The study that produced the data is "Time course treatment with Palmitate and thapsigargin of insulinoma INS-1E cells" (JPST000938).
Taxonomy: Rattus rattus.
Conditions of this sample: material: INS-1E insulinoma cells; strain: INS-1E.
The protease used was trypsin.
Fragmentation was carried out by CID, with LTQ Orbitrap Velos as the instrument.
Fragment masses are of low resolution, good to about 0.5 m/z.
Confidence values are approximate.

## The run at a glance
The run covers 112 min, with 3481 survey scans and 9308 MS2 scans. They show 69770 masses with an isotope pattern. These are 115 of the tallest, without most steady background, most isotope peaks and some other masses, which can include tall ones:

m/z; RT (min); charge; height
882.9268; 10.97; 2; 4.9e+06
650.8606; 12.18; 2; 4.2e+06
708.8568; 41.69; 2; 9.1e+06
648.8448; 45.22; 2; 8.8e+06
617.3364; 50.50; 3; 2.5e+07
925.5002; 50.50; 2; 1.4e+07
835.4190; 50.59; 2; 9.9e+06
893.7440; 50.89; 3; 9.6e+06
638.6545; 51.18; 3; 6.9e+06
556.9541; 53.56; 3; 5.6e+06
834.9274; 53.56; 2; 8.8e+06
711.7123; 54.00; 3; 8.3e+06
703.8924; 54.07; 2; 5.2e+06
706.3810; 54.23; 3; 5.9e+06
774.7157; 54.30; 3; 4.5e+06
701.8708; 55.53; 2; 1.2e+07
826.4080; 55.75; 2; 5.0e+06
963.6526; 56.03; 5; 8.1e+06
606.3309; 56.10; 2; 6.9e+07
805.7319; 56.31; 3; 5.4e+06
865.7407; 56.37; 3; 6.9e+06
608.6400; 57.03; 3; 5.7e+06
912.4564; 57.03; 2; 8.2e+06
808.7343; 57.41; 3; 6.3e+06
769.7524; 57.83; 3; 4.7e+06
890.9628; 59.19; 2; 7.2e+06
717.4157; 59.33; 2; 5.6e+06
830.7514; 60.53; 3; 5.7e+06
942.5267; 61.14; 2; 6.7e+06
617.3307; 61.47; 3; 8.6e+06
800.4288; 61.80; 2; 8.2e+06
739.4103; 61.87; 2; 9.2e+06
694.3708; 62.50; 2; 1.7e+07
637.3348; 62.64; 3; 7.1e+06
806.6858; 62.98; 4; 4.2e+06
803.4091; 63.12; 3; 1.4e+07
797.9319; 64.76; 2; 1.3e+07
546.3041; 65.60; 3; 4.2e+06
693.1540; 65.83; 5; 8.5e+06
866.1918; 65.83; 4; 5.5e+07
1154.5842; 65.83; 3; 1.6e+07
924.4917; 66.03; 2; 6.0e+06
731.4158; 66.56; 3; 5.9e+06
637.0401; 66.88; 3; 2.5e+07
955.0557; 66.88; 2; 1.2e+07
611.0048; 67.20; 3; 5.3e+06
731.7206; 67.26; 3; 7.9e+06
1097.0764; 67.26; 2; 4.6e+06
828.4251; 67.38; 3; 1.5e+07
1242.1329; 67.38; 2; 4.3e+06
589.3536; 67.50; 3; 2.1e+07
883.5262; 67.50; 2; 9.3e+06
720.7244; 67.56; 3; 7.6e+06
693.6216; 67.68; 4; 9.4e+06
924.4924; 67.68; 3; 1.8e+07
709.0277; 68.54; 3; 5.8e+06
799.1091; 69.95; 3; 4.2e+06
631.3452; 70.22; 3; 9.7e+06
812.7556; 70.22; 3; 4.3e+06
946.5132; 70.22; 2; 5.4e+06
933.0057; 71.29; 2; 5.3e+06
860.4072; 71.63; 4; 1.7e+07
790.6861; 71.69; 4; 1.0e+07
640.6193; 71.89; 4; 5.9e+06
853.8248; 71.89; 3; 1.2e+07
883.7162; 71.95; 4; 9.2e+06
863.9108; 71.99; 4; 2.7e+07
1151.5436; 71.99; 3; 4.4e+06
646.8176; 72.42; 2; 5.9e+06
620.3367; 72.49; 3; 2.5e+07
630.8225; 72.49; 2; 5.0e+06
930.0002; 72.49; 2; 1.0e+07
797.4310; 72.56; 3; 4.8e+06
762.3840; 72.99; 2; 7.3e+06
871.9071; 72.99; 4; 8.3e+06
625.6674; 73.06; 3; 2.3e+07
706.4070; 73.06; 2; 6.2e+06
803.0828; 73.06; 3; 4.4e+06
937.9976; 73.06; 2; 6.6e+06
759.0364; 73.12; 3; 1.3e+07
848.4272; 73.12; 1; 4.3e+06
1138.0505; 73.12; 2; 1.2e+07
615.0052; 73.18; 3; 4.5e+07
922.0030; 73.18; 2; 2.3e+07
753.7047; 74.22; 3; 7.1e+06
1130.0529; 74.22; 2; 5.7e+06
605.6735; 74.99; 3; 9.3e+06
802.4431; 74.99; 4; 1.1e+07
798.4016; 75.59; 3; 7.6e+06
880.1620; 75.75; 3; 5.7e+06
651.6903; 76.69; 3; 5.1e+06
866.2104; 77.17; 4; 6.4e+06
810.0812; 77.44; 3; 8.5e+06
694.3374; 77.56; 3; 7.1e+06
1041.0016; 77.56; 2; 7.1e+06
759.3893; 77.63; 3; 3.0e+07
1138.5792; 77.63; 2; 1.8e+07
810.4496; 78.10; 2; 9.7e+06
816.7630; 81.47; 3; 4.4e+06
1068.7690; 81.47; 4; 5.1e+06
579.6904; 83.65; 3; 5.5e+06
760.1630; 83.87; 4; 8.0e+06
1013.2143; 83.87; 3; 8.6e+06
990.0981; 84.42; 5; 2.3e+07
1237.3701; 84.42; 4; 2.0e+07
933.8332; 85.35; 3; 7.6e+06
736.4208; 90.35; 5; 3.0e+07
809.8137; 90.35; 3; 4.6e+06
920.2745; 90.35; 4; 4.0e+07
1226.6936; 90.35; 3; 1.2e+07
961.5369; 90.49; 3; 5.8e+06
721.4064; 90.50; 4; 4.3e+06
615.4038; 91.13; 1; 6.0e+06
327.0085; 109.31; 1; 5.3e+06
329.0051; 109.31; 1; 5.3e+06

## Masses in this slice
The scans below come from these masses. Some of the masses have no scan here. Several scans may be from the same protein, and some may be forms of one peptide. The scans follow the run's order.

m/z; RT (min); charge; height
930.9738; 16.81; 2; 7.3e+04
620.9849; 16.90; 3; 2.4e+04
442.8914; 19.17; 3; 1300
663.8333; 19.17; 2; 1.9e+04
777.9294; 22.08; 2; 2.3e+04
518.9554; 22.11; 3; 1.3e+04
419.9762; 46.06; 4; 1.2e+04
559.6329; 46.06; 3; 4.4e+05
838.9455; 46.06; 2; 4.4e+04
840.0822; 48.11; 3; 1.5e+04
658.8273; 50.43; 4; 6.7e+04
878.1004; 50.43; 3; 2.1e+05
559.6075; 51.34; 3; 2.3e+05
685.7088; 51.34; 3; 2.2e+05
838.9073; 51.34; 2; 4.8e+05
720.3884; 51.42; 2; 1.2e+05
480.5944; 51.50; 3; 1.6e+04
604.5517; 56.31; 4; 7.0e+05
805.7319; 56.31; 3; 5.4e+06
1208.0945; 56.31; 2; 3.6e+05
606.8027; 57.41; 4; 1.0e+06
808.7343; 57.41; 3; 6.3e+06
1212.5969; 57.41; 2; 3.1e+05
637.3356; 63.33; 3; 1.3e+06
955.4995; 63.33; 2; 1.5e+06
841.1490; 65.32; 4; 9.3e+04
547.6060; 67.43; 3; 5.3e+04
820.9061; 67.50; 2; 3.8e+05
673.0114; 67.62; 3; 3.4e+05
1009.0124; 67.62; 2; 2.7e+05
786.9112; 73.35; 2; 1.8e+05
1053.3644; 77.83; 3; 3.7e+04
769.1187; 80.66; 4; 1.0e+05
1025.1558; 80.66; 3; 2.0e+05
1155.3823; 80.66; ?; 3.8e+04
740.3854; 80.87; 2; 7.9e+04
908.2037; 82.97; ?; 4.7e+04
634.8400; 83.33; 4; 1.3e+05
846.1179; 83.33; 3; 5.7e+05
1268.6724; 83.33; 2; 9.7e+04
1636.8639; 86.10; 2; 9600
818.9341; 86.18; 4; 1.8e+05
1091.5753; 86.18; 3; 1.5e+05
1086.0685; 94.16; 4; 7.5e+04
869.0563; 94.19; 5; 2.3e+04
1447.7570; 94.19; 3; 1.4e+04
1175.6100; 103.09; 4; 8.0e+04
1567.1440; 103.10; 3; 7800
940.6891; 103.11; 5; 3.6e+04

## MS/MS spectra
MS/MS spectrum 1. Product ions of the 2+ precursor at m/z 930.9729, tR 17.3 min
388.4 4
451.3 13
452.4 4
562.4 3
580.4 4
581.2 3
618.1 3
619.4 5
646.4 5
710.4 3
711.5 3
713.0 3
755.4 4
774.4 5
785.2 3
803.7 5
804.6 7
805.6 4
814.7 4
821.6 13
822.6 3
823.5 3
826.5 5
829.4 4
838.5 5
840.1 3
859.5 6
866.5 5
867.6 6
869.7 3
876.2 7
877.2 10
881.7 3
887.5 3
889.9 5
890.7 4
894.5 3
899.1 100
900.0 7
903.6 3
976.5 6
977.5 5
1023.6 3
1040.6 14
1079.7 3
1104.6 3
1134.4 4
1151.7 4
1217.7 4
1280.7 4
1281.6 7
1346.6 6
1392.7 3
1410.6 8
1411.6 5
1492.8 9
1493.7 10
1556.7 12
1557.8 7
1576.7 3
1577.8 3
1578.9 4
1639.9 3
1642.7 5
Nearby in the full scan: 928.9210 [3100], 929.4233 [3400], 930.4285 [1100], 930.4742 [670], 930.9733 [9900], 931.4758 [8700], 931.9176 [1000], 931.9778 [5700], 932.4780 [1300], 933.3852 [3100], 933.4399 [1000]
Top hit: [iTRAQ8plex]-M[Oxidation]EEQSDQLEK[iTRAQ8plex], secure, 99%
Identified fragments:
mz,ion
451.3,y1
580.4,y2
821.6,y4
1023.6,y6
1151.7,y7
1280.7,y8
710.4,b3
838.5,b4
1040.6,b6
1281.6,b8
1410.6,b9
562.4,y2-H2O
803.7,y4-H2O
804.6,y4-NH3
805.6,y4-NH3 isotope
822.6,y4 isotope
1411.6,b9 isotope

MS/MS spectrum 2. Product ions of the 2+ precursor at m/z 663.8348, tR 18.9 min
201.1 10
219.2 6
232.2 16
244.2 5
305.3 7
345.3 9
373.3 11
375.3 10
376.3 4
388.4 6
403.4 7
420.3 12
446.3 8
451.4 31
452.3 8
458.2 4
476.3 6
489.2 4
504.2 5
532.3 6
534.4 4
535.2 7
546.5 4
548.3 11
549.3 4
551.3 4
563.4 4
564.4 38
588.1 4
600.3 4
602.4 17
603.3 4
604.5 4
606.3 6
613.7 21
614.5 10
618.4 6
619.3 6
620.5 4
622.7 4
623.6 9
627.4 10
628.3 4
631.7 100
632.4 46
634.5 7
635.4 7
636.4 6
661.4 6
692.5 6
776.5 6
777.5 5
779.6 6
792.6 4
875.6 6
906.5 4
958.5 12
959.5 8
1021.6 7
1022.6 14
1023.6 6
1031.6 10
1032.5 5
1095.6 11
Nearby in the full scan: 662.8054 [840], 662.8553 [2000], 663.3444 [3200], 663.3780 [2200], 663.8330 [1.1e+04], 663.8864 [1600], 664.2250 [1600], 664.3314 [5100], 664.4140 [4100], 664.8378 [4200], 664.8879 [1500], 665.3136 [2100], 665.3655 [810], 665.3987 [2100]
Top hit: [iTRAQ8plex]-M[Oxidation]VDLGSGDGR, probable, 90%
Identified fragments:
mz,ion
232.2,y2
548.3,y6
661.4,y7
776.5,y8
875.6,y9
551.3,b2
779.6,b4
1095.6,b8
549.3,y6 isotope

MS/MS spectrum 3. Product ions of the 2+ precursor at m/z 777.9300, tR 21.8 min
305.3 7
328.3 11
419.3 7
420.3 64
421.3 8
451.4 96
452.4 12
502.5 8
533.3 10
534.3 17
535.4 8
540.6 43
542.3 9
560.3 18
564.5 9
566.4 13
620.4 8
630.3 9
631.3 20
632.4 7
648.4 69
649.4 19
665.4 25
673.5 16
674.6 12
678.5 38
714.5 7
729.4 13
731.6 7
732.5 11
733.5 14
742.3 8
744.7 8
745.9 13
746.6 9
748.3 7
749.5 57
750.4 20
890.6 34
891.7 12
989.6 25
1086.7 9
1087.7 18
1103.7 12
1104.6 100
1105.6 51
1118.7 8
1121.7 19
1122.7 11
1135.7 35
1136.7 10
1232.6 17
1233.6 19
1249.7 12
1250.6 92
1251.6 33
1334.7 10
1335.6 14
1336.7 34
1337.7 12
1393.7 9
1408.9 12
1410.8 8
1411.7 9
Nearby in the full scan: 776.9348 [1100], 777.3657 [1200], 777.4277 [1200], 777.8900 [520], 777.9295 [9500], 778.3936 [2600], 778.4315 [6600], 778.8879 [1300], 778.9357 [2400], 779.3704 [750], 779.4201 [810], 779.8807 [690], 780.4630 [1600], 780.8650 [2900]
Top hit: [iTRAQ8plex]-DNNEIVDK[iTRAQ8plex], secure, 98%
Identified fragments:
mz,ion
451.4,y1
566.4,y2
665.4,y3
1135.7,y7
420.3,b1
534.3,b2
648.4,b3
890.6,b5
989.6,b6
1104.6,b7
502.5,y6-H2O++
1118.7,y7-NH3
630.3,b3-H2O
631.3,b3-NH3
620.4,a3
421.3,b1 isotope
452.4,y1 isotope
535.4,b2 isotope
632.4,b3-NH3 isotope
649.4,b3 isotope
891.7,b5 isotope
1105.6,b7 isotope
1136.7,y7 isotope

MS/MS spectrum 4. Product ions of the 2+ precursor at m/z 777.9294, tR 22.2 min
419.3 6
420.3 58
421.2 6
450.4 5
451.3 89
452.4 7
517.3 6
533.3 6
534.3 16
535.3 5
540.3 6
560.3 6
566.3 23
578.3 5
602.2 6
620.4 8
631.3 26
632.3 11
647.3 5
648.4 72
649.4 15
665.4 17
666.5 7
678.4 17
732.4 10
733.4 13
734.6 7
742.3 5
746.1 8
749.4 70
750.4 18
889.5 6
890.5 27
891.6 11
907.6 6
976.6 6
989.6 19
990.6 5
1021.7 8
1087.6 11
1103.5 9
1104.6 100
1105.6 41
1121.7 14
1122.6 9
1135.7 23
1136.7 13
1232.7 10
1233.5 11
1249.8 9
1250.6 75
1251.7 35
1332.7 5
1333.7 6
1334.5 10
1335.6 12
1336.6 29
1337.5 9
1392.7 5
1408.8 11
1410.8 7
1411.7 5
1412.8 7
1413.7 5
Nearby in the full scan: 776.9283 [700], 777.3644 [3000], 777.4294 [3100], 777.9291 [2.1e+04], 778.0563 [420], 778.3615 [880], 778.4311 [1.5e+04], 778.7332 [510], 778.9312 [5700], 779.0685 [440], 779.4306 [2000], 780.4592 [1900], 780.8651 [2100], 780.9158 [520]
The same precursor as scan 3 and at about the same time. Recurring here: that scan's b2, b3, b6, b7, y1, y2, y3 and y7.
Top hit: [iTRAQ8plex]-DNNEIVDK[iTRAQ8plex], secure, 99%
Identified fragments:
mz,ion
451.3,y1
566.3,y2
665.4,y3
907.6,y5
1021.7,y6
1135.7,y7
420.3,b1
534.3,b2
648.4,b3
989.6,b6
1104.6,b7
647.3,y3-H2O
889.5,y5-H2O
517.3,b2-NH3
631.3,b3-NH3
1087.6,b7-NH3
620.4,a3
749.4,a4
890.5,b5 or y5-NH3
421.2,b1 isotope
452.4,y1 isotope
535.3,b2 isotope
632.3,b3-NH3 isotope
649.4,b3 isotope
666.5,y3 isotope
990.6,b6 isotope
1105.6,b7 isotope
1136.7,y7 isotope

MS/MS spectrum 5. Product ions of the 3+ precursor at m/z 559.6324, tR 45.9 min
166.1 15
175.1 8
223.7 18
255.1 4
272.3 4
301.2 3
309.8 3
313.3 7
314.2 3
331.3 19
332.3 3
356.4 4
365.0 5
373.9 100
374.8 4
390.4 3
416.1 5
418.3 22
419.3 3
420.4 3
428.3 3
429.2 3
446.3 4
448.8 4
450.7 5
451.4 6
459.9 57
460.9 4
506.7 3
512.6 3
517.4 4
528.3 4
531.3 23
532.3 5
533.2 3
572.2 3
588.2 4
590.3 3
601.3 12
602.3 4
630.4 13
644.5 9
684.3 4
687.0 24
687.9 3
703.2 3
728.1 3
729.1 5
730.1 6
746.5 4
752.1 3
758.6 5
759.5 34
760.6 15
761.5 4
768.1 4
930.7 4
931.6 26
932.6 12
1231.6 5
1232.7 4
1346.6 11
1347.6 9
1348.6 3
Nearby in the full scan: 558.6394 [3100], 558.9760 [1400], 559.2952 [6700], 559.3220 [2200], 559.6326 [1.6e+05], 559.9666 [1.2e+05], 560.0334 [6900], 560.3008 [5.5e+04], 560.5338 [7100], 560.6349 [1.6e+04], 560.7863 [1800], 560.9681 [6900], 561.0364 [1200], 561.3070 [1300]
Top hit: [iTRAQ8plex]-LLIDGDGAGDDRR, secure, 99%
Identified fragments:
mz,ion
175.1,y1
331.3,y2
166.1,y2++
446.3,y3
223.7,y3++
309.8,y5++
746.5,y7
373.9,y7++
459.9,y9++
517.4,y10++
630.4,y12++
418.3,b1
531.3,b2
644.5,b3
759.5,b4
931.6,b6
1231.6,b10
1346.6,b11
752.1,b12++
313.3,y2-H2O
428.3,y3-H2O
601.3,y5-NH3
450.7,y9-H2O++
419.3,b1 isotope
532.3,b2 isotope
602.3,y5-NH3 isotope
760.6,b4 isotope
932.6,b6 isotope
1232.7,b10 isotope
1347.6,b11 isotope

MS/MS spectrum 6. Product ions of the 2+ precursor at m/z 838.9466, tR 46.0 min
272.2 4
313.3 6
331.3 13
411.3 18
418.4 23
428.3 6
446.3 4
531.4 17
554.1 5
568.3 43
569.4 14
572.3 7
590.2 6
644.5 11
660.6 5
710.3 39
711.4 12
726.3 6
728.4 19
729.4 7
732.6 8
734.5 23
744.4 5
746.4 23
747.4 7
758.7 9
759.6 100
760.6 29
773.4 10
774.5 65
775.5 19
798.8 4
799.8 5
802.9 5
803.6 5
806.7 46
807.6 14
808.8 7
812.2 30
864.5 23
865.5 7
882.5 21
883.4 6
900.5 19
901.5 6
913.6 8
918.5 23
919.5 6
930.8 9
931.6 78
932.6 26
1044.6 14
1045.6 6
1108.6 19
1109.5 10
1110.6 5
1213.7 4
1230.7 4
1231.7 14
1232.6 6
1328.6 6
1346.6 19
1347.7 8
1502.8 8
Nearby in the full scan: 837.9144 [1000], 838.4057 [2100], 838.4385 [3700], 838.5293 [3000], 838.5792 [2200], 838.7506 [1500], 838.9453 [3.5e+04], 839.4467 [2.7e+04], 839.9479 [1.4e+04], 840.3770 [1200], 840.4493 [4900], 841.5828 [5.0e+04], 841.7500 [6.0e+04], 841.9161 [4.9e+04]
Same neutral mass as scan 5, in a different charge state and at about the same time. Recurring here: scan 5's b3, b4, b6, b10, b11, y2, y3 and y7.
Top hit: [iTRAQ8plex]-LLIDGDGAGDDRR, secure, 99%
Identified fragments:
mz,ion
331.3,y2
446.3,y3
746.4,y7
918.5,y9
418.4,b1
531.4,b2
644.5,b3
759.6,b4
931.6,b6
1231.7,b10
1346.6,b11
1502.8,b12
313.3,y2-H2O
428.3,y3-H2O
728.4,y7-H2O
900.5,y9-H2O
913.6,b6-H2O
1213.7,b10-H2O
1328.6,b11-H2O
747.4,y7 isotope
760.6,b4 isotope
919.5,y9 isotope
932.6,b6 isotope
1232.6,b10 isotope
1347.7,b11 isotope

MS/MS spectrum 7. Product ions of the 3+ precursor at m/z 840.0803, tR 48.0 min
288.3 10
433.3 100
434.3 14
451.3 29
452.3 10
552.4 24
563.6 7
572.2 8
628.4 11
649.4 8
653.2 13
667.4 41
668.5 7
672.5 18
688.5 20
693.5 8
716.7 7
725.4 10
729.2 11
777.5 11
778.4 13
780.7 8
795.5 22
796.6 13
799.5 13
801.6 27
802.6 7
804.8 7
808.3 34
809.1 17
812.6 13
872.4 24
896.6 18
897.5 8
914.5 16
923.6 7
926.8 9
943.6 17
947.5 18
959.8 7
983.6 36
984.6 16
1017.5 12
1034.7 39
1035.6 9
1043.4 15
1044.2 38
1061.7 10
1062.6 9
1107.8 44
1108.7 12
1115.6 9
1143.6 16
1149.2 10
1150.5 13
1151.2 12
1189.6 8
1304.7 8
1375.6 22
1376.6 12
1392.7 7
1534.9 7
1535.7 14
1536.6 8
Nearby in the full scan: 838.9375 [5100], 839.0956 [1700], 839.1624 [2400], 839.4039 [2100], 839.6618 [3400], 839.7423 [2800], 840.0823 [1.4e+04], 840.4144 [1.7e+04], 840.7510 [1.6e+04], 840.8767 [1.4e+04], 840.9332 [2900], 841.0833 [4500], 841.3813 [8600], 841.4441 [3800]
Top hit: [iTRAQ8plex]-QPAAELM[Oxidation]QDAC[Carbamidomethyl]STQDTK[iTRAQ8plex], secure, 99%
Identified fragments:
mz,ion
451.3,y1
552.4,y2
667.4,y3
795.5,y4
896.6,y5
983.6,y6
1143.6,y7
572.2,y7++
959.8,y14++
1043.4,y16++
433.3,b1
672.5,b4
801.6,b5
914.5,b6
1061.7,b7
1189.6,b8
1304.7,b9
653.2,b9++
1375.6,b10
688.5,b10++
1535.7,b11
926.8,b14++
1034.7,b16++
649.4,y3-H2O
777.5,y4-H2O
778.4,y4-NH3
434.3,b1 isotope
452.3,y1 isotope
668.5,y3 isotope
796.6,y4 isotope
802.6,b5 isotope
984.6,y6 isotope
1376.6,b10 isotope
1536.6,b11 isotope

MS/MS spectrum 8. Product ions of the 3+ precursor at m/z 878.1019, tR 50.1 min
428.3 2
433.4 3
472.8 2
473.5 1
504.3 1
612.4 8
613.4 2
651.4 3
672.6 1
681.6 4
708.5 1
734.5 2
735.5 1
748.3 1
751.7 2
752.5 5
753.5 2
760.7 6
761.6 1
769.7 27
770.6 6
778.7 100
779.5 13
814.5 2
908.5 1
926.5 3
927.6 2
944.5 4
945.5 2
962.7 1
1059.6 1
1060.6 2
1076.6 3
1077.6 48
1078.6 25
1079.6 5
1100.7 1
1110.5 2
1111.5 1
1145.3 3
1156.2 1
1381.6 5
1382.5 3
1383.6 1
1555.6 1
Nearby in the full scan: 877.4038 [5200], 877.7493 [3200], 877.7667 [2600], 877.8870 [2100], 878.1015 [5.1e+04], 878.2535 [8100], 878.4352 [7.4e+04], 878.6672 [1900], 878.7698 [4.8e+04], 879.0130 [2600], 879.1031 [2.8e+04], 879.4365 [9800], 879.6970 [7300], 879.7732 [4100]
Top hit: [iTRAQ8plex]-QAFTPIDPPSGSADASPAGDRDR, probable, 90%
Identified fragments:
mz,ion
944.5,y9
472.8,y9++
681.6,y14++
433.4,b1
651.4,b3
752.5,b4
1077.6,b7
926.5,y9-H2O
769.7,y16-H2O++
778.7,y16++ or b13-H2O++
753.5,b4 isotope
927.6,y9-H2O isotope
945.5,y9 isotope
1078.6,b7 isotope

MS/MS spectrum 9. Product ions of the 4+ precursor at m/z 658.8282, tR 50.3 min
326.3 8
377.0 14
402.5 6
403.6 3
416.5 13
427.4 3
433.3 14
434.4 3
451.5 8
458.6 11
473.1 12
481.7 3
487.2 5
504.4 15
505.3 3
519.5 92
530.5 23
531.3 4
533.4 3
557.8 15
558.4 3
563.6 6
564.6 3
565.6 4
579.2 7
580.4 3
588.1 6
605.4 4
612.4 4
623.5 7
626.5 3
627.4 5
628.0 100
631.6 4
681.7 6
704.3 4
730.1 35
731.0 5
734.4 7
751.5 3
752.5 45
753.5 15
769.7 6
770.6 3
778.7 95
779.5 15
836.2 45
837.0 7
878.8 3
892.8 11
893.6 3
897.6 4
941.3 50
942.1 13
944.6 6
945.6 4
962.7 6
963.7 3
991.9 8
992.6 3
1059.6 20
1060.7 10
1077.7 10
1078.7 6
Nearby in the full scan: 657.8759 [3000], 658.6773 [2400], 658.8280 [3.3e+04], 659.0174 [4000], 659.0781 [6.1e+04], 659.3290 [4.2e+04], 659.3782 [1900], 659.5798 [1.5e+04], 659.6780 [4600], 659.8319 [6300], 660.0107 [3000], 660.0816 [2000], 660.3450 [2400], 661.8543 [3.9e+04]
Top hit: [iTRAQ8plex]-QAFTPIDPPSGSADASPAGDRDR, secure, 99%
Identified fragments:
mz,ion
530.5,y10++
730.1,y15++
778.7,y16++
519.5,y16+++
892.8,y18++
941.3,y19++
628.0,y19+++
433.3,b1
504.4,b2
326.3,b3++
377.0,b4++
962.7,b6
1077.7,b7
623.5,a3
836.2,y17++ or b14-H2O++
1059.6,y10 or b7-H2O
434.4,b1 isotope
505.3,b2 isotope
963.7,b6 isotope
1078.7,b7 isotope

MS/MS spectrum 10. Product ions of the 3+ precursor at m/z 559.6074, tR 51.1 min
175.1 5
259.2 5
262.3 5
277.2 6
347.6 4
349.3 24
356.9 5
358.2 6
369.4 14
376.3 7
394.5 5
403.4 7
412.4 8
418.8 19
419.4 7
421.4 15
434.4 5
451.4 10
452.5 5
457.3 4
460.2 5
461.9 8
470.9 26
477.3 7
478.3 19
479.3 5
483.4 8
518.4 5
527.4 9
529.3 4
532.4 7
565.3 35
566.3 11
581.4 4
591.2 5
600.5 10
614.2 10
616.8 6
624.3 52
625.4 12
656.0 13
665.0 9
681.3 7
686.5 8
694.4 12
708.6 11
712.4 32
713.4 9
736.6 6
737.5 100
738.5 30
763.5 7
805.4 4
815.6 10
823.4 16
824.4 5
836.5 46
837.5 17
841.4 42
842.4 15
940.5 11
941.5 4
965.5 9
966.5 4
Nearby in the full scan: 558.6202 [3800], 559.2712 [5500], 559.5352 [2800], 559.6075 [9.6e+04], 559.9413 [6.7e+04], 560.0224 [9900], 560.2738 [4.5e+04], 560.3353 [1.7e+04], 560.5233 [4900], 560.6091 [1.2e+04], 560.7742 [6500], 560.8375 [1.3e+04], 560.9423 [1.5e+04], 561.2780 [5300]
Top hit: [iTRAQ8plex]-DGFLVEM[Oxidation]SESSR, secure, 99%
Identified fragments:
mz,ion
262.3,y2
349.3,y3
478.3,y4
565.3,y5
712.4,y6
356.9,y6++
841.4,y7
421.4,y7++
940.5,y8
470.9,y8++
527.4,y9++
477.3,b2
624.3,b3
737.5,b4
369.4,b4++
836.5,b5
418.8,b5++
965.5,b6
483.4,b6++
600.5,b8++
665.0,b9++
708.6,b10++
460.2,y4-H2O
694.4,y6-H2O
823.4,y7-H2O
412.4,y7-H2O++
461.9,y8-H2O++
656.0,b9-H2O++
479.3,y4 isotope
566.3,y5 isotope
625.4,b3 isotope
713.4,y6 isotope
738.5,b4 isotope
837.5,b5 isotope
842.4,y7 isotope
941.5,y8 isotope
966.5,b6 isotope

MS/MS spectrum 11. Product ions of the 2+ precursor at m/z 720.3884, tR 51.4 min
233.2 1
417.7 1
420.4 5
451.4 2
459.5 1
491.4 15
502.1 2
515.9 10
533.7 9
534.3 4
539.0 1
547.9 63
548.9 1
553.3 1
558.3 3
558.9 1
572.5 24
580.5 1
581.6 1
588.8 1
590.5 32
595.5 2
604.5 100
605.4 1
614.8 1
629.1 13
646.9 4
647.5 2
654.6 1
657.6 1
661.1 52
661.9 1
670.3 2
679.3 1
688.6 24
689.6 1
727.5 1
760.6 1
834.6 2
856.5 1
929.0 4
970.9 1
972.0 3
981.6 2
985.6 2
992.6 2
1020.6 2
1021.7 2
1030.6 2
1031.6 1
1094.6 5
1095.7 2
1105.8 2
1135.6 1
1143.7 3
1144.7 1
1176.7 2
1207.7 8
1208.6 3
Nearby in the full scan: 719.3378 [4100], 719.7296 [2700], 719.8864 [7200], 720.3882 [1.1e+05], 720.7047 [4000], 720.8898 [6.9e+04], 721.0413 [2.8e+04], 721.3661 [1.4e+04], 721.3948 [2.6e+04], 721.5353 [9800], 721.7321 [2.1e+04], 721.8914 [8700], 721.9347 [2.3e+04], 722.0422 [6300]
Top hit: [iTRAQ8plex]-DREEM[Oxidation]LIIT, secure, 99%
Identified fragments:
mz,ion
1020.6,y8
420.4,b1
491.4,b5++
1094.6,b6
547.9,b6++
1207.7,b7
604.5,b7++
661.1,b8++
558.3,b2-H2O
688.6,b3-NH3
689.6,b3-NH3 isotope
1021.7,y8 isotope
1095.7,b6 isotope
1208.6,b7 isotope

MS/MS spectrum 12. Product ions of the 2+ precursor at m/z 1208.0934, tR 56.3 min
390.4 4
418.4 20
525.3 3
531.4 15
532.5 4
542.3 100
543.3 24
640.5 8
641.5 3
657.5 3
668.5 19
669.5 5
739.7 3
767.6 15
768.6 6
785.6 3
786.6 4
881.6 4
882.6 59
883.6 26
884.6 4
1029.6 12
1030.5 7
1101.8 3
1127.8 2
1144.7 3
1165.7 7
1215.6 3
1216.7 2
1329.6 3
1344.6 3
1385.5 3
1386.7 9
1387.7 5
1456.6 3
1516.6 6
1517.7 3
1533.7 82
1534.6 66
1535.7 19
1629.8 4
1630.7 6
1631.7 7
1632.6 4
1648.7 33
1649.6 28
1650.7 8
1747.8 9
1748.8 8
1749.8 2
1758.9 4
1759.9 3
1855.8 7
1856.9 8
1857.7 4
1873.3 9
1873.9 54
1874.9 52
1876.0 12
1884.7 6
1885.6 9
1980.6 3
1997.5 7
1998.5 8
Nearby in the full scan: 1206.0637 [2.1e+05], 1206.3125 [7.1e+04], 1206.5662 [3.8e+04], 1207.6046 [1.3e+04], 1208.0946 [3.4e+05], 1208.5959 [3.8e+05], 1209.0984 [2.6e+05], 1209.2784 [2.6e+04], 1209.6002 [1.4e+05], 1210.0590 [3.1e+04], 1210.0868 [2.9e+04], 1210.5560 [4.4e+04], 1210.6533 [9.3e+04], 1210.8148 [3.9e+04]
Top hit: [iTRAQ8plex]-ILHVN[Deamidated]GFNGEGGEEDPQAAR, secure, 98%
Identified fragments:
mz,ion
542.3,y5
657.5,y6
786.6,y7
1029.6,y10
1215.6,y12
1329.6,y13
1533.7,y15
1648.7,y16
1747.8,y17
1884.7,y18
418.4,b1
531.4,b2
668.5,b3
767.6,b4
882.6,b5
1386.7,b10
1629.8,b13
1758.9,b14
1873.9,b15
525.3,y5-NH3
1516.6,y15-NH3
1630.7,y16-H2O
1631.7,y16-NH3
1855.8,b15-H2O
390.4,a1
640.5,a3
739.7,a4
532.5,b2 isotope
543.3,y5 isotope
669.5,b3 isotope
768.6,b4 isotope
883.6,b5 isotope
1030.5,y10 isotope
1216.7,y12 isotope
1387.7,b10 isotope
1517.7,y15-NH3 isotope
1534.6,y15 isotope
1632.6,y16-NH3 isotope
1649.6,y16 isotope
1748.8,y17 isotope
1759.9,b14 isotope
1874.9,b15 isotope

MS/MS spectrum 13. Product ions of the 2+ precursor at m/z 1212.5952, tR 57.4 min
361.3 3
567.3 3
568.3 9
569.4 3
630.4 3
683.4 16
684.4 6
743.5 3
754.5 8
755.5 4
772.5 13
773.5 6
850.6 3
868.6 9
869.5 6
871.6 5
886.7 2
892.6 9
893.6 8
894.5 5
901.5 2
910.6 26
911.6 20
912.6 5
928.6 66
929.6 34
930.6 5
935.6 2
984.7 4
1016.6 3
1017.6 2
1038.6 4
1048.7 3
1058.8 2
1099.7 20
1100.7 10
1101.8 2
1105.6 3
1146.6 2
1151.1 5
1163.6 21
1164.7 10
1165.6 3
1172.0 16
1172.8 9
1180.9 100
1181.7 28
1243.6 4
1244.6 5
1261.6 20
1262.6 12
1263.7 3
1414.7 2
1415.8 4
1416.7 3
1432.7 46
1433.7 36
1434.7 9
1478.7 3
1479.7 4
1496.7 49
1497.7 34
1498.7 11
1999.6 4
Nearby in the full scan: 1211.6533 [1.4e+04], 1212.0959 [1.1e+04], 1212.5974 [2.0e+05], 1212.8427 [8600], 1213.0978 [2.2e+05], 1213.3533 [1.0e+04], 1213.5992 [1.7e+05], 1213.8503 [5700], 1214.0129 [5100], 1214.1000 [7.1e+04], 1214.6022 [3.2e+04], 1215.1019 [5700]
Top hit: [iTRAQ8plex]-AM[Oxidation]GNLQIDFADPQRADDAR, probable, 90%
Identified fragments:
mz,ion
361.3,y3
928.6,y8
1261.6,y11
935.6,b6
1048.7,b7
1163.6,b8
1496.7,b11
910.6,y8-H2O
1243.6,y11-H2O
1244.6,y11-NH3
1146.6,b8-NH3
1478.7,b11-H2O
1479.7,b11-NH3
929.6,y8 isotope
1164.7,b8 isotope
1262.6,y11 isotope
1497.7,b11 isotope

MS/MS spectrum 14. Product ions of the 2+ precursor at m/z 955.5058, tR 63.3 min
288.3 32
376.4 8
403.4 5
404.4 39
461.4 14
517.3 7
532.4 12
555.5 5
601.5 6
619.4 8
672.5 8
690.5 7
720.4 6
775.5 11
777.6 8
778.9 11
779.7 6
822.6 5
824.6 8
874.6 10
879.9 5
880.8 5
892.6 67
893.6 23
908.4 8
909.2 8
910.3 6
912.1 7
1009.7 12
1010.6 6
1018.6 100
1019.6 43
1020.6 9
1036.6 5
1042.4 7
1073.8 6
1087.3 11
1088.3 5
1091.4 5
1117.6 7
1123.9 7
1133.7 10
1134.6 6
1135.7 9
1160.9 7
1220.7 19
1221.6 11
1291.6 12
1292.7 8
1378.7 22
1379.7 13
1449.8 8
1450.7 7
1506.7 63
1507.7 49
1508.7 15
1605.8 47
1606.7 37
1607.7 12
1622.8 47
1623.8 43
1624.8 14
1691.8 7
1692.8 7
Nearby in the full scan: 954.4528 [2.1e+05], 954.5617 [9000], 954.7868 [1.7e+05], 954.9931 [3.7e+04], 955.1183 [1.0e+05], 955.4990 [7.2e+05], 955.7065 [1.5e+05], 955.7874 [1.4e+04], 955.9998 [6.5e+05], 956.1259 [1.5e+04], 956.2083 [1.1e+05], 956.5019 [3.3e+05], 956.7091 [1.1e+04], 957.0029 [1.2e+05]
Top hit: [iTRAQ8plex]-VGASASDGSVC[Carbamidomethyl]VLDLR, probable, 90%
Identified fragments:
mz,ion
288.3,y2
403.4,y3
775.5,y6
874.6,y7
1018.6,y9
1133.7,y10
1220.7,y11
1291.6,y12
1378.7,y13
1449.8,y14
1506.7,y15
404.4,b1
461.4,b2
532.4,b3
619.4,b4
690.5,b5
777.6,b6
892.6,b7
1036.6,b9
1135.7,b10
1622.8,b14
601.5,b4-H2O
672.5,b5-H2O
1117.6,b10-H2O
376.4,a1
893.6,b7 isotope
1019.6,y9 isotope
1134.6,y10 isotope
1221.6,y11 isotope
1292.7,y12 isotope
1379.7,y13 isotope
1450.7,y14 isotope
1507.7,y15 isotope
1623.8,b14 isotope

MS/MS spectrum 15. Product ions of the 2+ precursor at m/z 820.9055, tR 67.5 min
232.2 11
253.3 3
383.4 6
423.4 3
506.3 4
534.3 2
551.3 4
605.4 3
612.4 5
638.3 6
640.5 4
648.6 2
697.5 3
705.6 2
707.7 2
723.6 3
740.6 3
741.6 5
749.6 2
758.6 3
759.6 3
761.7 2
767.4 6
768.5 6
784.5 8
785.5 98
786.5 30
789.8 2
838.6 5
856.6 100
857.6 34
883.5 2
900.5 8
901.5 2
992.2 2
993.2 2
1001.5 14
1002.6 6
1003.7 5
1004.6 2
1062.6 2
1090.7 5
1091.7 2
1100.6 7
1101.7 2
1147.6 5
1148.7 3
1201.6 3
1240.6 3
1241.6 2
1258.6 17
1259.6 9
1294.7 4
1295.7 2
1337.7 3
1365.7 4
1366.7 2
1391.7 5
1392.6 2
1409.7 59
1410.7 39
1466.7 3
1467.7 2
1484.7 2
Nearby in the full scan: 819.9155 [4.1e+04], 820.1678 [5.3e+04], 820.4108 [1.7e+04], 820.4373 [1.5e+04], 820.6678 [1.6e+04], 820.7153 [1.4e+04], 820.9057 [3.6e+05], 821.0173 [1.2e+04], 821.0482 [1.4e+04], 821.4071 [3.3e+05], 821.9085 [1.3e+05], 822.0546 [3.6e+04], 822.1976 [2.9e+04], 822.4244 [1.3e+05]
Top hit: [Acetyl]-ALRGTVTDFSGFDGR, secure, 99%
Identified fragments:
mz,ion
232.2,y2
551.3,y5
638.3,y6
785.5,y7
900.5,y8
1001.5,y9
1100.6,y10
1201.6,y11
1258.6,y12
383.4,b3
640.5,b6
741.6,b7
856.6,b8
1090.7,b10
1147.6,b11
1294.7,b12
1409.7,b13
1466.7,b14
534.3,y5-NH3
767.4,y7-H2O
883.5,y8-NH3
1240.6,y12-H2O
423.4,b4-NH3
723.6,b7-H2O
838.6,b8-H2O
1391.7,b13-H2O
612.4,a6
1062.6,a10
786.5,y7 isotope
857.6,b8 isotope
901.5,y8 isotope
1002.6,y9 isotope
1091.7,b10 isotope
1101.7,y10 isotope
1148.7,b11 isotope
1259.6,y12 isotope
1295.7,b12 isotope
1392.6,b13-H2O isotope
1410.7,b13 isotope
1467.7,b14 isotope

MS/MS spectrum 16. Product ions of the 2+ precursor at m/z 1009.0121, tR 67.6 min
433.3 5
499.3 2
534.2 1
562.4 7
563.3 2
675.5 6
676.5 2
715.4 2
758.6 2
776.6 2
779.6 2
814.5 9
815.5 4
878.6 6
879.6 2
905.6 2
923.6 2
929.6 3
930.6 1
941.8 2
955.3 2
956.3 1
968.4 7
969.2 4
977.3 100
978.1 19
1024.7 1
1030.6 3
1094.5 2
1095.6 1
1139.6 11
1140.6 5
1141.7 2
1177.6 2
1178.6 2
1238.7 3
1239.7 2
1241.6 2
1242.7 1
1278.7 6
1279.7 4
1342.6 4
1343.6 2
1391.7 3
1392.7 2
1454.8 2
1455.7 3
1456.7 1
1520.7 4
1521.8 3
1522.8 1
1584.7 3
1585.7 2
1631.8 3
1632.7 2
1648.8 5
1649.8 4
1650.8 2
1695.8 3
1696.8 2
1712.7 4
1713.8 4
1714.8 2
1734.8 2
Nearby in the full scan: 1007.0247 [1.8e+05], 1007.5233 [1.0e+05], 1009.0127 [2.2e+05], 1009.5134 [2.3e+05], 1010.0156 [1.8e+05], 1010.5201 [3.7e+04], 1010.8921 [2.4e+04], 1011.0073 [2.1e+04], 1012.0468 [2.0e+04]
Top hit: [iTRAQ8plex]-QEITFTDVSEQLM[Oxidation]R, secure, 99%
Identified fragments:
mz,ion
878.6,y7
1094.5,y9
1241.6,y10
1342.6,y11
1455.7,y12
1584.7,y13
433.3,b1
562.4,b2
675.5,b3
776.6,b4
1139.6,b7
1238.7,b8
1454.8,b10
676.5,b3 isotope
879.6,y7 isotope
1095.6,y9 isotope
1140.6,b7 isotope
1239.7,b8 isotope
1242.7,y10 isotope
1343.6,y11 isotope
1456.7,y12 isotope
1585.7,y13 isotope

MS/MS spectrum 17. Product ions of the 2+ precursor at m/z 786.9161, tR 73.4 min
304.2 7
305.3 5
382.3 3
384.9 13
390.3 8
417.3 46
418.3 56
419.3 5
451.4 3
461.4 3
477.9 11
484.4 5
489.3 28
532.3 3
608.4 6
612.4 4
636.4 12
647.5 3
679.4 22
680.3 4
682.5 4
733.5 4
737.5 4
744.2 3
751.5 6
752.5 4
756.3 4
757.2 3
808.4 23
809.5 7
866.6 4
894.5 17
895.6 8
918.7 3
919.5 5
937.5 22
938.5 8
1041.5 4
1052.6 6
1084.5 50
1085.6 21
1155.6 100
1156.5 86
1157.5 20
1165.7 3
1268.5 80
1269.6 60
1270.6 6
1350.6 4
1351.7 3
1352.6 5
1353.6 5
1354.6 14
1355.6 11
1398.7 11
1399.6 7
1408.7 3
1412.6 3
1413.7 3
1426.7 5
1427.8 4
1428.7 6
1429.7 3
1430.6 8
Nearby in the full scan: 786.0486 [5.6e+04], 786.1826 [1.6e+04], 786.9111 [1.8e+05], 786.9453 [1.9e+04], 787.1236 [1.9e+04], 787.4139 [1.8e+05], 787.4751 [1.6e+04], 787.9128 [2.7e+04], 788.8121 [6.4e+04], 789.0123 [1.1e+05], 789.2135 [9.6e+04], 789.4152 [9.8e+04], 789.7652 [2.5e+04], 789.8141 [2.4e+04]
Top hit: [iTRAQ8plex]-LAFEEFDLER, secure, 99%
Identified fragments:
mz,ion
304.2,y2
417.3,y3
532.3,y4
679.4,y5
808.4,y6
937.5,y7
1084.5,y8
1155.6,y9
418.3,b1
489.3,b2
636.4,b3
894.5,b5
1041.5,b6
1398.7,b9
919.5,y7-H2O
390.3,a1
461.4,a2
608.4,a3
737.5,a4
866.6,a5
419.3,b1 isotope
680.3,y5 isotope
809.5,y6 isotope
895.6,b5 isotope
938.5,y7 isotope
1085.6,y8 isotope
1399.6,b9 isotope

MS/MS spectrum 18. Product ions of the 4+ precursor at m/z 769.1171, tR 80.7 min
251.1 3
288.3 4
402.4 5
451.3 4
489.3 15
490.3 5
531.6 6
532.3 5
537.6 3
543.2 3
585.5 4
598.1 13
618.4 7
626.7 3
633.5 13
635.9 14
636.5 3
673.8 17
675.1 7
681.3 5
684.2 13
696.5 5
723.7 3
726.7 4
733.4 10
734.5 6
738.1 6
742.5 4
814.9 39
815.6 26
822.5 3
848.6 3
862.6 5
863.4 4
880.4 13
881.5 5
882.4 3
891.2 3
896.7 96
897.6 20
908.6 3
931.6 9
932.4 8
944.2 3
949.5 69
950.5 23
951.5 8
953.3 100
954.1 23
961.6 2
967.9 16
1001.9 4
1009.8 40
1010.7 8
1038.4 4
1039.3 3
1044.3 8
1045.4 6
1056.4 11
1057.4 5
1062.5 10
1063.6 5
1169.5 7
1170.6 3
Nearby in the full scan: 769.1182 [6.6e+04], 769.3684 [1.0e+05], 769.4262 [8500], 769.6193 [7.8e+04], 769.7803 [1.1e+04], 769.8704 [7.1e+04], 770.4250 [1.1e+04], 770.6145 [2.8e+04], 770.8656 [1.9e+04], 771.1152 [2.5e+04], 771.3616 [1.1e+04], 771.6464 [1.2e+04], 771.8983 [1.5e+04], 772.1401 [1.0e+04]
Top hit: [iTRAQ8plex]-QITREDFATFDYILC[Carbamidomethyl]M[Dioxidation]DESNLR, probable, 90%
Identified fragments:
mz,ion
288.3,y2
489.3,y4
618.4,y5
733.4,y6
1056.4,y8
1169.5,y9
932.4,b5
598.1,b7++
633.5,b8++
684.2,b9++
814.9,b11++
896.7,b12++
953.3,b13++
1009.8,b14++
1038.4,y8-H2O
931.6,y15-H2O++
1062.5,y17-H2O++
490.3,y4 isotope
734.5,y6 isotope
1039.3,y8-H2O isotope
1057.4,y8 isotope
1170.6,y9 isotope

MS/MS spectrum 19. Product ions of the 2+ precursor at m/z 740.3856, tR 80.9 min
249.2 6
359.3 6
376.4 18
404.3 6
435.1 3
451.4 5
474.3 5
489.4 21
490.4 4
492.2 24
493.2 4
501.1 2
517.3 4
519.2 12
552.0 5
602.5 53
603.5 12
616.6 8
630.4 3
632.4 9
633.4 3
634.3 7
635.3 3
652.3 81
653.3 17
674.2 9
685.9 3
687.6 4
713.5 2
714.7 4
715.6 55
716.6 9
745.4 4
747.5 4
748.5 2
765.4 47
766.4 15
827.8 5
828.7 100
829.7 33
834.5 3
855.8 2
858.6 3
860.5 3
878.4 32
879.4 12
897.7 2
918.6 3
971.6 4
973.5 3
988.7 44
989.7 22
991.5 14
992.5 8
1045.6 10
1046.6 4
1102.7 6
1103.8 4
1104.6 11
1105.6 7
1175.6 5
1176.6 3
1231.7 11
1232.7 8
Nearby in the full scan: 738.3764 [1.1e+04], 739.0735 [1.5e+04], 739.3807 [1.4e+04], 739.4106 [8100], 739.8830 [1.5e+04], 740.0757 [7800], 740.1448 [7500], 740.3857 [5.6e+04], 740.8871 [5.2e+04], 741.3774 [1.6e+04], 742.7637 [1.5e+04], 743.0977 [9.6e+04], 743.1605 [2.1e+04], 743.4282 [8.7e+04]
Top hit: [iTRAQ8plex]-ALLLLC[Carbamidomethyl]GGEDD, secure, 99%
Identified fragments:
mz,ion
249.2,y2
435.1,y4
492.2,y5
652.3,y6
765.4,y7
878.4,y8
991.5,y9
1104.6,y10
376.4,b1
489.4,b2
602.5,b3
715.6,b4
828.7,b5
988.7,b6
1045.6,b7
1102.7,b8
1231.7,b9
474.3,y5-H2O
634.3,y6-H2O
860.5,y8-H2O
973.5,y9-H2O
687.6,a4
490.4,b2 isotope
493.2,y5 isotope
603.5,b3 isotope
635.3,y6-H2O isotope
653.3,y6 isotope
716.6,b4 isotope
766.4,y7 isotope
829.7,b5 isotope
879.4,y8 isotope
989.7,b6 isotope
992.5,y9 isotope
1046.6,b7 isotope
1103.8,b8 isotope
1105.6,y10 isotope
1232.7,b9 isotope

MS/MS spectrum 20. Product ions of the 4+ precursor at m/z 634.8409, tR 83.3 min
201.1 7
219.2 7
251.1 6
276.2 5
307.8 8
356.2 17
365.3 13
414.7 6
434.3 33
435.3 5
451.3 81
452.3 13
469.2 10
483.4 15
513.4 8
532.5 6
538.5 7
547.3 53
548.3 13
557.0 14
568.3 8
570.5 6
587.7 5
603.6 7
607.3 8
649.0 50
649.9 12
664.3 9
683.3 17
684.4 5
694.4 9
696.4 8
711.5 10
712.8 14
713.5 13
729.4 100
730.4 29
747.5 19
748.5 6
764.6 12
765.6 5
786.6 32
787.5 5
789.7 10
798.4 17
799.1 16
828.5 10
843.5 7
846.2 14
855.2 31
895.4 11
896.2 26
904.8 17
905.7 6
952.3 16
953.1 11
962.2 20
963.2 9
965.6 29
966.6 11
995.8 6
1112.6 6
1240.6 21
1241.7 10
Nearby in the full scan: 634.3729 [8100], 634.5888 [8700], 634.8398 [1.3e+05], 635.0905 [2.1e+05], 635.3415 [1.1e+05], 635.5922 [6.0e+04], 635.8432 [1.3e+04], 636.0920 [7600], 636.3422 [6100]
Top hit: [iTRAQ8plex]-EISLW[Dioxidation]FQPEELVDYK[iTRAQ8plex], probable, 90%
Identified fragments:
mz,ion
451.3,y1
307.8,y2++
729.4,y3
365.3,y3++
828.5,y4
414.7,y4++
649.0,y8++
712.8,y9++
786.6,y10++
952.3,y12++
995.8,y13++
434.3,b1
547.3,b2
747.5,b4
965.6,b5
483.4,b5++
1112.6,b6
1240.6,b7
798.4,b10++
855.2,b11++
904.8,b12++
962.2,b13++
711.5,y3-H2O
895.4,y11++ or b12-H2O++
435.3,b1 isotope
452.3,y1 isotope
548.3,b2 isotope
730.4,y3 isotope
748.5,b4 isotope
966.6,b5 isotope
1241.7,b7 isotope

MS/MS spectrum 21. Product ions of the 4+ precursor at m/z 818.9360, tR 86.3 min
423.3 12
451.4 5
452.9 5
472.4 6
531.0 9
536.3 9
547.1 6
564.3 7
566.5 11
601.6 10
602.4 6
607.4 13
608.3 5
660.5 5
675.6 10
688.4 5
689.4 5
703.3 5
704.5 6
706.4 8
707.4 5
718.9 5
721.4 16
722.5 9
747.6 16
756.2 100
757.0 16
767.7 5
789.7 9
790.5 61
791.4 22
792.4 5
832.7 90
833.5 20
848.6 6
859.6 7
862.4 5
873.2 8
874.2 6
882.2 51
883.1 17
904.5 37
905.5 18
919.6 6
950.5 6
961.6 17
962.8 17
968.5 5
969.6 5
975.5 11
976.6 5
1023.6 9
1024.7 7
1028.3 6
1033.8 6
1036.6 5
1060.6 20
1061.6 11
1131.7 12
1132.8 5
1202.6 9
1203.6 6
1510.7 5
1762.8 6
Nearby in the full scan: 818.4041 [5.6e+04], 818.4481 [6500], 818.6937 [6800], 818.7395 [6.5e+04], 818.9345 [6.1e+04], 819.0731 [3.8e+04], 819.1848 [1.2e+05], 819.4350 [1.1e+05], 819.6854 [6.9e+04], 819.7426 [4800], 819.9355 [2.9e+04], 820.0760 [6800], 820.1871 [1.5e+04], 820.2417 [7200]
Top hit: [iTRAQ8plex]-EAIETIVAAM[Oxidation]SNLVPPVELANPENQFR, secure, 99%
Identified fragments:
mz,ion
564.3,y4
790.5,y6
904.5,y7
452.9,y7++
975.5,y8
1510.7,y13
756.2,y13++
962.8,y17++
848.6,b5
961.6,b6
1060.6,b7
531.0,b7++
1131.7,b8
566.5,b8++
1202.6,b9
675.6,b10++
832.7,b13++
882.2,b14++
873.2,b14-H2O++
747.6,b4 or y13-NH3++
791.4,y6 isotope
905.5,y7 isotope
976.6,y8 isotope
1061.6,b7 isotope
1132.8,b8 isotope
1203.6,b9 isotope

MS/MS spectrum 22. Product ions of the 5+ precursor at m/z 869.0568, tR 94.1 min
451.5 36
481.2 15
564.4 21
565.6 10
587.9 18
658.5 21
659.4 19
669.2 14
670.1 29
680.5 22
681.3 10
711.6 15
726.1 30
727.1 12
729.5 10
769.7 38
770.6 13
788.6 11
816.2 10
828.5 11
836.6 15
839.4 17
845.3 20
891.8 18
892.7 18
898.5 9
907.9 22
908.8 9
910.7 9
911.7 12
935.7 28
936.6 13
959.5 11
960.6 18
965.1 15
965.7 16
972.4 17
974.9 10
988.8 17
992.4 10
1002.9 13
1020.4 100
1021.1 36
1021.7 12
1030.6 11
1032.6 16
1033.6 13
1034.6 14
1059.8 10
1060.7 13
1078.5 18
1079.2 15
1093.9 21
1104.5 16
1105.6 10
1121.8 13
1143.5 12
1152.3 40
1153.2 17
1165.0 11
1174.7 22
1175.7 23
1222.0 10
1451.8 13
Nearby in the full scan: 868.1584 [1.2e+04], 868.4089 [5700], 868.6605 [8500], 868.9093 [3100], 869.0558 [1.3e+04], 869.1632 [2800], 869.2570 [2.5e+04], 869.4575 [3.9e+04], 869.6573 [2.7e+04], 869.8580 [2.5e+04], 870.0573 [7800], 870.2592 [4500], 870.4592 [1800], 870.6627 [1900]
Top hit: [iTRAQ8plex]-LVTNEVVDYISGGGFSNVFPQPSYQEEAVAQFLK[iTRAQ8plex], probable, 90%
Identified fragments:
mz,ion
451.5,y1
564.4,y2
711.6,y3
910.7,y5
670.1,y9++
960.6,b6
1059.8,b7
1174.7,b8
726.1,b10++
769.7,b11++
1152.3,b19++
1020.4,y15++ or b17-H2O++
565.6,y2 isotope

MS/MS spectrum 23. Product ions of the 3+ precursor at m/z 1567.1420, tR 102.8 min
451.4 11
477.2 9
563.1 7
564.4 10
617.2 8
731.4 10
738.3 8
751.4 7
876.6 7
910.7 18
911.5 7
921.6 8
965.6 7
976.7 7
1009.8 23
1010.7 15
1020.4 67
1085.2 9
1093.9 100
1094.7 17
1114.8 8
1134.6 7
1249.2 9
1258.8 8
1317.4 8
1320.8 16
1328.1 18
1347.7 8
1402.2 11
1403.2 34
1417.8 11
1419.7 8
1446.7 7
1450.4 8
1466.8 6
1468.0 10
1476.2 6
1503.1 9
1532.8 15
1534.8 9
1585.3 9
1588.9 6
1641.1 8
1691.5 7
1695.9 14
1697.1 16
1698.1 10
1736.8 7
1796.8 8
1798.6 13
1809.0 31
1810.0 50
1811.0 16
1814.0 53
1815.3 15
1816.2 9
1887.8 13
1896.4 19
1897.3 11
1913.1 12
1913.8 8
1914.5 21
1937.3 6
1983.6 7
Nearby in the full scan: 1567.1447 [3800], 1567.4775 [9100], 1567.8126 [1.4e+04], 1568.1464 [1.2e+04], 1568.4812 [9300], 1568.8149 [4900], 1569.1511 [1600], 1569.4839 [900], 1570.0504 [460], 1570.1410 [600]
Compared with scan 22, this peptide measures about 358.16 Da heavier. The peaks in common include scan 22's y1, y2 and y5. Shifted by that mass: that scan's b7 to 1417.8 (b10 here), b8 to 1532.8 (b11 here).
Top hit: [iTRAQ8plex]-NPFLVTNEVVDYISGGGFSNVFPQPSYQEEAVAQFLK[iTRAQ8plex], probable, 90%
Identified fragments:
mz,ion
451.4,y1
564.4,y2
910.7,y5
1009.8,y6
1466.8,y10
1814.0,y13
1020.4,y15++
1093.9,y16++
1317.4,y20++
1446.7,y24++
1503.1,y25++
1691.5,y28++
1913.1,y32++
976.7,b6
1417.8,b10
1532.8,b11
1695.9,b12
1809.0,b13
1810.0,b30++
1320.8,y9-H2O
1010.7,y6 isotope
1697.1,b12 isotope

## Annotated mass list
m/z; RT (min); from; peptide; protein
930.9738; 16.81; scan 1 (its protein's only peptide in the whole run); [iTRAQ8plex]-M[Oxidation]EEQSDQLEK[iTRAQ8plex]; Hip1r (rests on one peptide)
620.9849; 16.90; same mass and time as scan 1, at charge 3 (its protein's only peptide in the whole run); [iTRAQ8plex]-M[Oxidation]EEQSDQLEK[iTRAQ8plex]; Hip1r (rests on one peptide)
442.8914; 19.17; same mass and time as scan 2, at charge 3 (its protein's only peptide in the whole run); [iTRAQ8plex]-M[Oxidation]VDLGSGDGR; Antkmt (rests on one peptide)
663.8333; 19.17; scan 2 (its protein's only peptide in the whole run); [iTRAQ8plex]-M[Oxidation]VDLGSGDGR; Antkmt (rests on one peptide)
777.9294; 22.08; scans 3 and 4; [iTRAQ8plex]-DNNEIVDK[iTRAQ8plex]; Abr
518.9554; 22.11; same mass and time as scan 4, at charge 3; [iTRAQ8plex]-DNNEIVDK[iTRAQ8plex]; Abr
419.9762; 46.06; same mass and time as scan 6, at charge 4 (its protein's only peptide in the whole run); [iTRAQ8plex]-LLIDGDGAGDDRR; Thoc7 (rests on one peptide)
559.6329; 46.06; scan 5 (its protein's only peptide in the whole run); [iTRAQ8plex]-LLIDGDGAGDDRR; Thoc7 (rests on one peptide)
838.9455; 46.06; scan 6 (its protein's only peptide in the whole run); [iTRAQ8plex]-LLIDGDGAGDDRR; Thoc7 (rests on one peptide)
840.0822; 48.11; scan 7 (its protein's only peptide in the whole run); [iTRAQ8plex]-QPAAELM[Oxidation]QDAC[Carbamidomethyl]STQDTK[iTRAQ8plex]; Trim26 (rests on one peptide)
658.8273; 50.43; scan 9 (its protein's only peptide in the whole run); [iTRAQ8plex]-QAFTPIDPPSGSADASPAGDRDR; Tsc1 (rests on one peptide)
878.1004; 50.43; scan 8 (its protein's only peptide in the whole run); [iTRAQ8plex]-QAFTPIDPPSGSADASPAGDRDR; Tsc1 (rests on one peptide)
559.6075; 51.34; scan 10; [iTRAQ8plex]-DGFLVEM[Oxidation]SESSR; Abr
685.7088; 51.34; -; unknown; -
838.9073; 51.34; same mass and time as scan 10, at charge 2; [iTRAQ8plex]-DGFLVEM[Oxidation]SESSR; Abr
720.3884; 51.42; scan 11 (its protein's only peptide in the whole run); [iTRAQ8plex]-DREEM[Oxidation]LIIT; Ift22 (rests on one peptide)
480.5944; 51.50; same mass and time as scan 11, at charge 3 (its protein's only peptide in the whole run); [iTRAQ8plex]-DREEM[Oxidation]LIIT; Ift22 (rests on one peptide)
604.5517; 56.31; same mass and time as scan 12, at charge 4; [iTRAQ8plex]-ILHVN[Deamidated]GFNGEGGEEDPQAAR; Gnas
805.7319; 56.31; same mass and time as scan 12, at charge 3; [iTRAQ8plex]-ILHVN[Deamidated]GFNGEGGEEDPQAAR; Gnas
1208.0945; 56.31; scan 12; [iTRAQ8plex]-ILHVN[Deamidated]GFNGEGGEEDPQAAR; Gnas
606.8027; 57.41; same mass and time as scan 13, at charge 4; [iTRAQ8plex]-AM[Oxidation]GNLQIDFADPQRADDAR; Gnai2
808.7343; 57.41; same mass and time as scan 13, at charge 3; [iTRAQ8plex]-AM[Oxidation]GNLQIDFADPQRADDAR; Gnai2
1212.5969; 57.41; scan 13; [iTRAQ8plex]-AM[Oxidation]GNLQIDFADPQRADDAR; Gnai2
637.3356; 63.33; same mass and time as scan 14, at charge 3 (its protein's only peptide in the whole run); [iTRAQ8plex]-VGASASDGSVC[Carbamidomethyl]VLDLR; Tbl1x (rests on one peptide)
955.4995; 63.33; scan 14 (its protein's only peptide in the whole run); [iTRAQ8plex]-VGASASDGSVC[Carbamidomethyl]VLDLR; Tbl1x (rests on one peptide)
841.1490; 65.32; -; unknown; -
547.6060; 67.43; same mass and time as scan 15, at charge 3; [Acetyl]-ALRGTVTDFSGFDGR; Anxa5
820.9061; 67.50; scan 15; [Acetyl]-ALRGTVTDFSGFDGR; Anxa5
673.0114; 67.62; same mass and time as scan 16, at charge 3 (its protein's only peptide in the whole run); [iTRAQ8plex]-QEITFTDVSEQLM[Oxidation]R; Znf148 (rests on one peptide)
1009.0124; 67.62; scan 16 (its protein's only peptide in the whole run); [iTRAQ8plex]-QEITFTDVSEQLM[Oxidation]R; Znf148 (rests on one peptide)
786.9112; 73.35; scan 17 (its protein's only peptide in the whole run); [iTRAQ8plex]-LAFEEFDLER; Csmd2 (rests on one peptide)
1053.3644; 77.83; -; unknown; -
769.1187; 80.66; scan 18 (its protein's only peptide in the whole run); [iTRAQ8plex]-QITREDFATFDYILC[Carbamidomethyl]M[Dioxidation]DESNLR; Acp1 (rests on one peptide)
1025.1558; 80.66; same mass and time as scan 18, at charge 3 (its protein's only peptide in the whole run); [iTRAQ8plex]-QITREDFATFDYILC[Carbamidomethyl]M[Dioxidation]DESNLR; Acp1 (rests on one peptide)
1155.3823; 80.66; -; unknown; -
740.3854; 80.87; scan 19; [iTRAQ8plex]-ALLLLC[Carbamidomethyl]GGEDD; Anxa5
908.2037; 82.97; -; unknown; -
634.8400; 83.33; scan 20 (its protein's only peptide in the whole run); [iTRAQ8plex]-EISLW[Dioxidation]FQPEELVDYK[iTRAQ8plex]; Nme1 (rests on one peptide)
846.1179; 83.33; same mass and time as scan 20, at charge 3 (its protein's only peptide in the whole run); [iTRAQ8plex]-EISLW[Dioxidation]FQPEELVDYK[iTRAQ8plex]; Nme1 (rests on one peptide)
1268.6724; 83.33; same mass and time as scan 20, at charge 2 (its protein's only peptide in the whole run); [iTRAQ8plex]-EISLW[Dioxidation]FQPEELVDYK[iTRAQ8plex]; Nme1 (rests on one peptide)
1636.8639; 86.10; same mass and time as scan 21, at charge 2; [iTRAQ8plex]-EAIETIVAAM[Oxidation]SNLVPPVELANPENQFR; Gnas
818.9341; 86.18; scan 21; [iTRAQ8plex]-EAIETIVAAM[Oxidation]SNLVPPVELANPENQFR; Gnas
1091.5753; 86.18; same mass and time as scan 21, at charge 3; [iTRAQ8plex]-EAIETIVAAM[Oxidation]SNLVPPVELANPENQFR; Gnas
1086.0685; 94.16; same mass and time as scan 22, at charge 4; [iTRAQ8plex]-LVTNEVVDYISGGGFSNVFPQPSYQEEAVAQFLK[iTRAQ8plex]; Tpp1
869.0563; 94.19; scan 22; [iTRAQ8plex]-LVTNEVVDYISGGGFSNVFPQPSYQEEAVAQFLK[iTRAQ8plex]; Tpp1
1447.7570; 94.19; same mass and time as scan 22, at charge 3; [iTRAQ8plex]-LVTNEVVDYISGGGFSNVFPQPSYQEEAVAQFLK[iTRAQ8plex]; Tpp1
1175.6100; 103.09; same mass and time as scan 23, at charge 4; [iTRAQ8plex]-NPFLVTNEVVDYISGGGFSNVFPQPSYQEEAVAQFLK[iTRAQ8plex]; Tpp1
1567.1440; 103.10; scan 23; [iTRAQ8plex]-NPFLVTNEVVDYISGGGFSNVFPQPSYQEEAVAQFLK[iTRAQ8plex]; Tpp1
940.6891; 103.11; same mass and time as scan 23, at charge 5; [iTRAQ8plex]-NPFLVTNEVVDYISGGGFSNVFPQPSYQEEAVAQFLK[iTRAQ8plex]; Tpp1

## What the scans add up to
- Scans 3, 4 and 10: 2 peptides of Active breakpoint cluster region-related protein (Abr, A0A0G2JTR4, Rattus norvegicus). These scans cover residues 305-316 and 582-589 of its 859 residues.
- Scans 12 and 21: 2 peptides of Guanine nucleotide-binding protein G(s) subunit alpha isoforms XLas (Gnas, Q63803, Rattus norvegicus). These scans cover residues 812-831 and 851-877 of its 1144 residues.
- Scans 15 and 19: 2 peptides of Annexin A5 (Anxa5, P14668, Rattus norvegicus). These scans cover residues 2-16 and 309-319 of its 319 residues.
- Scans 22 and 23: 2 peptides of Tripeptidyl-peptidase 1 (Tpp1, Q9EQV6, Rattus norvegicus). These scans cover residues 395-431 of its 563 residues.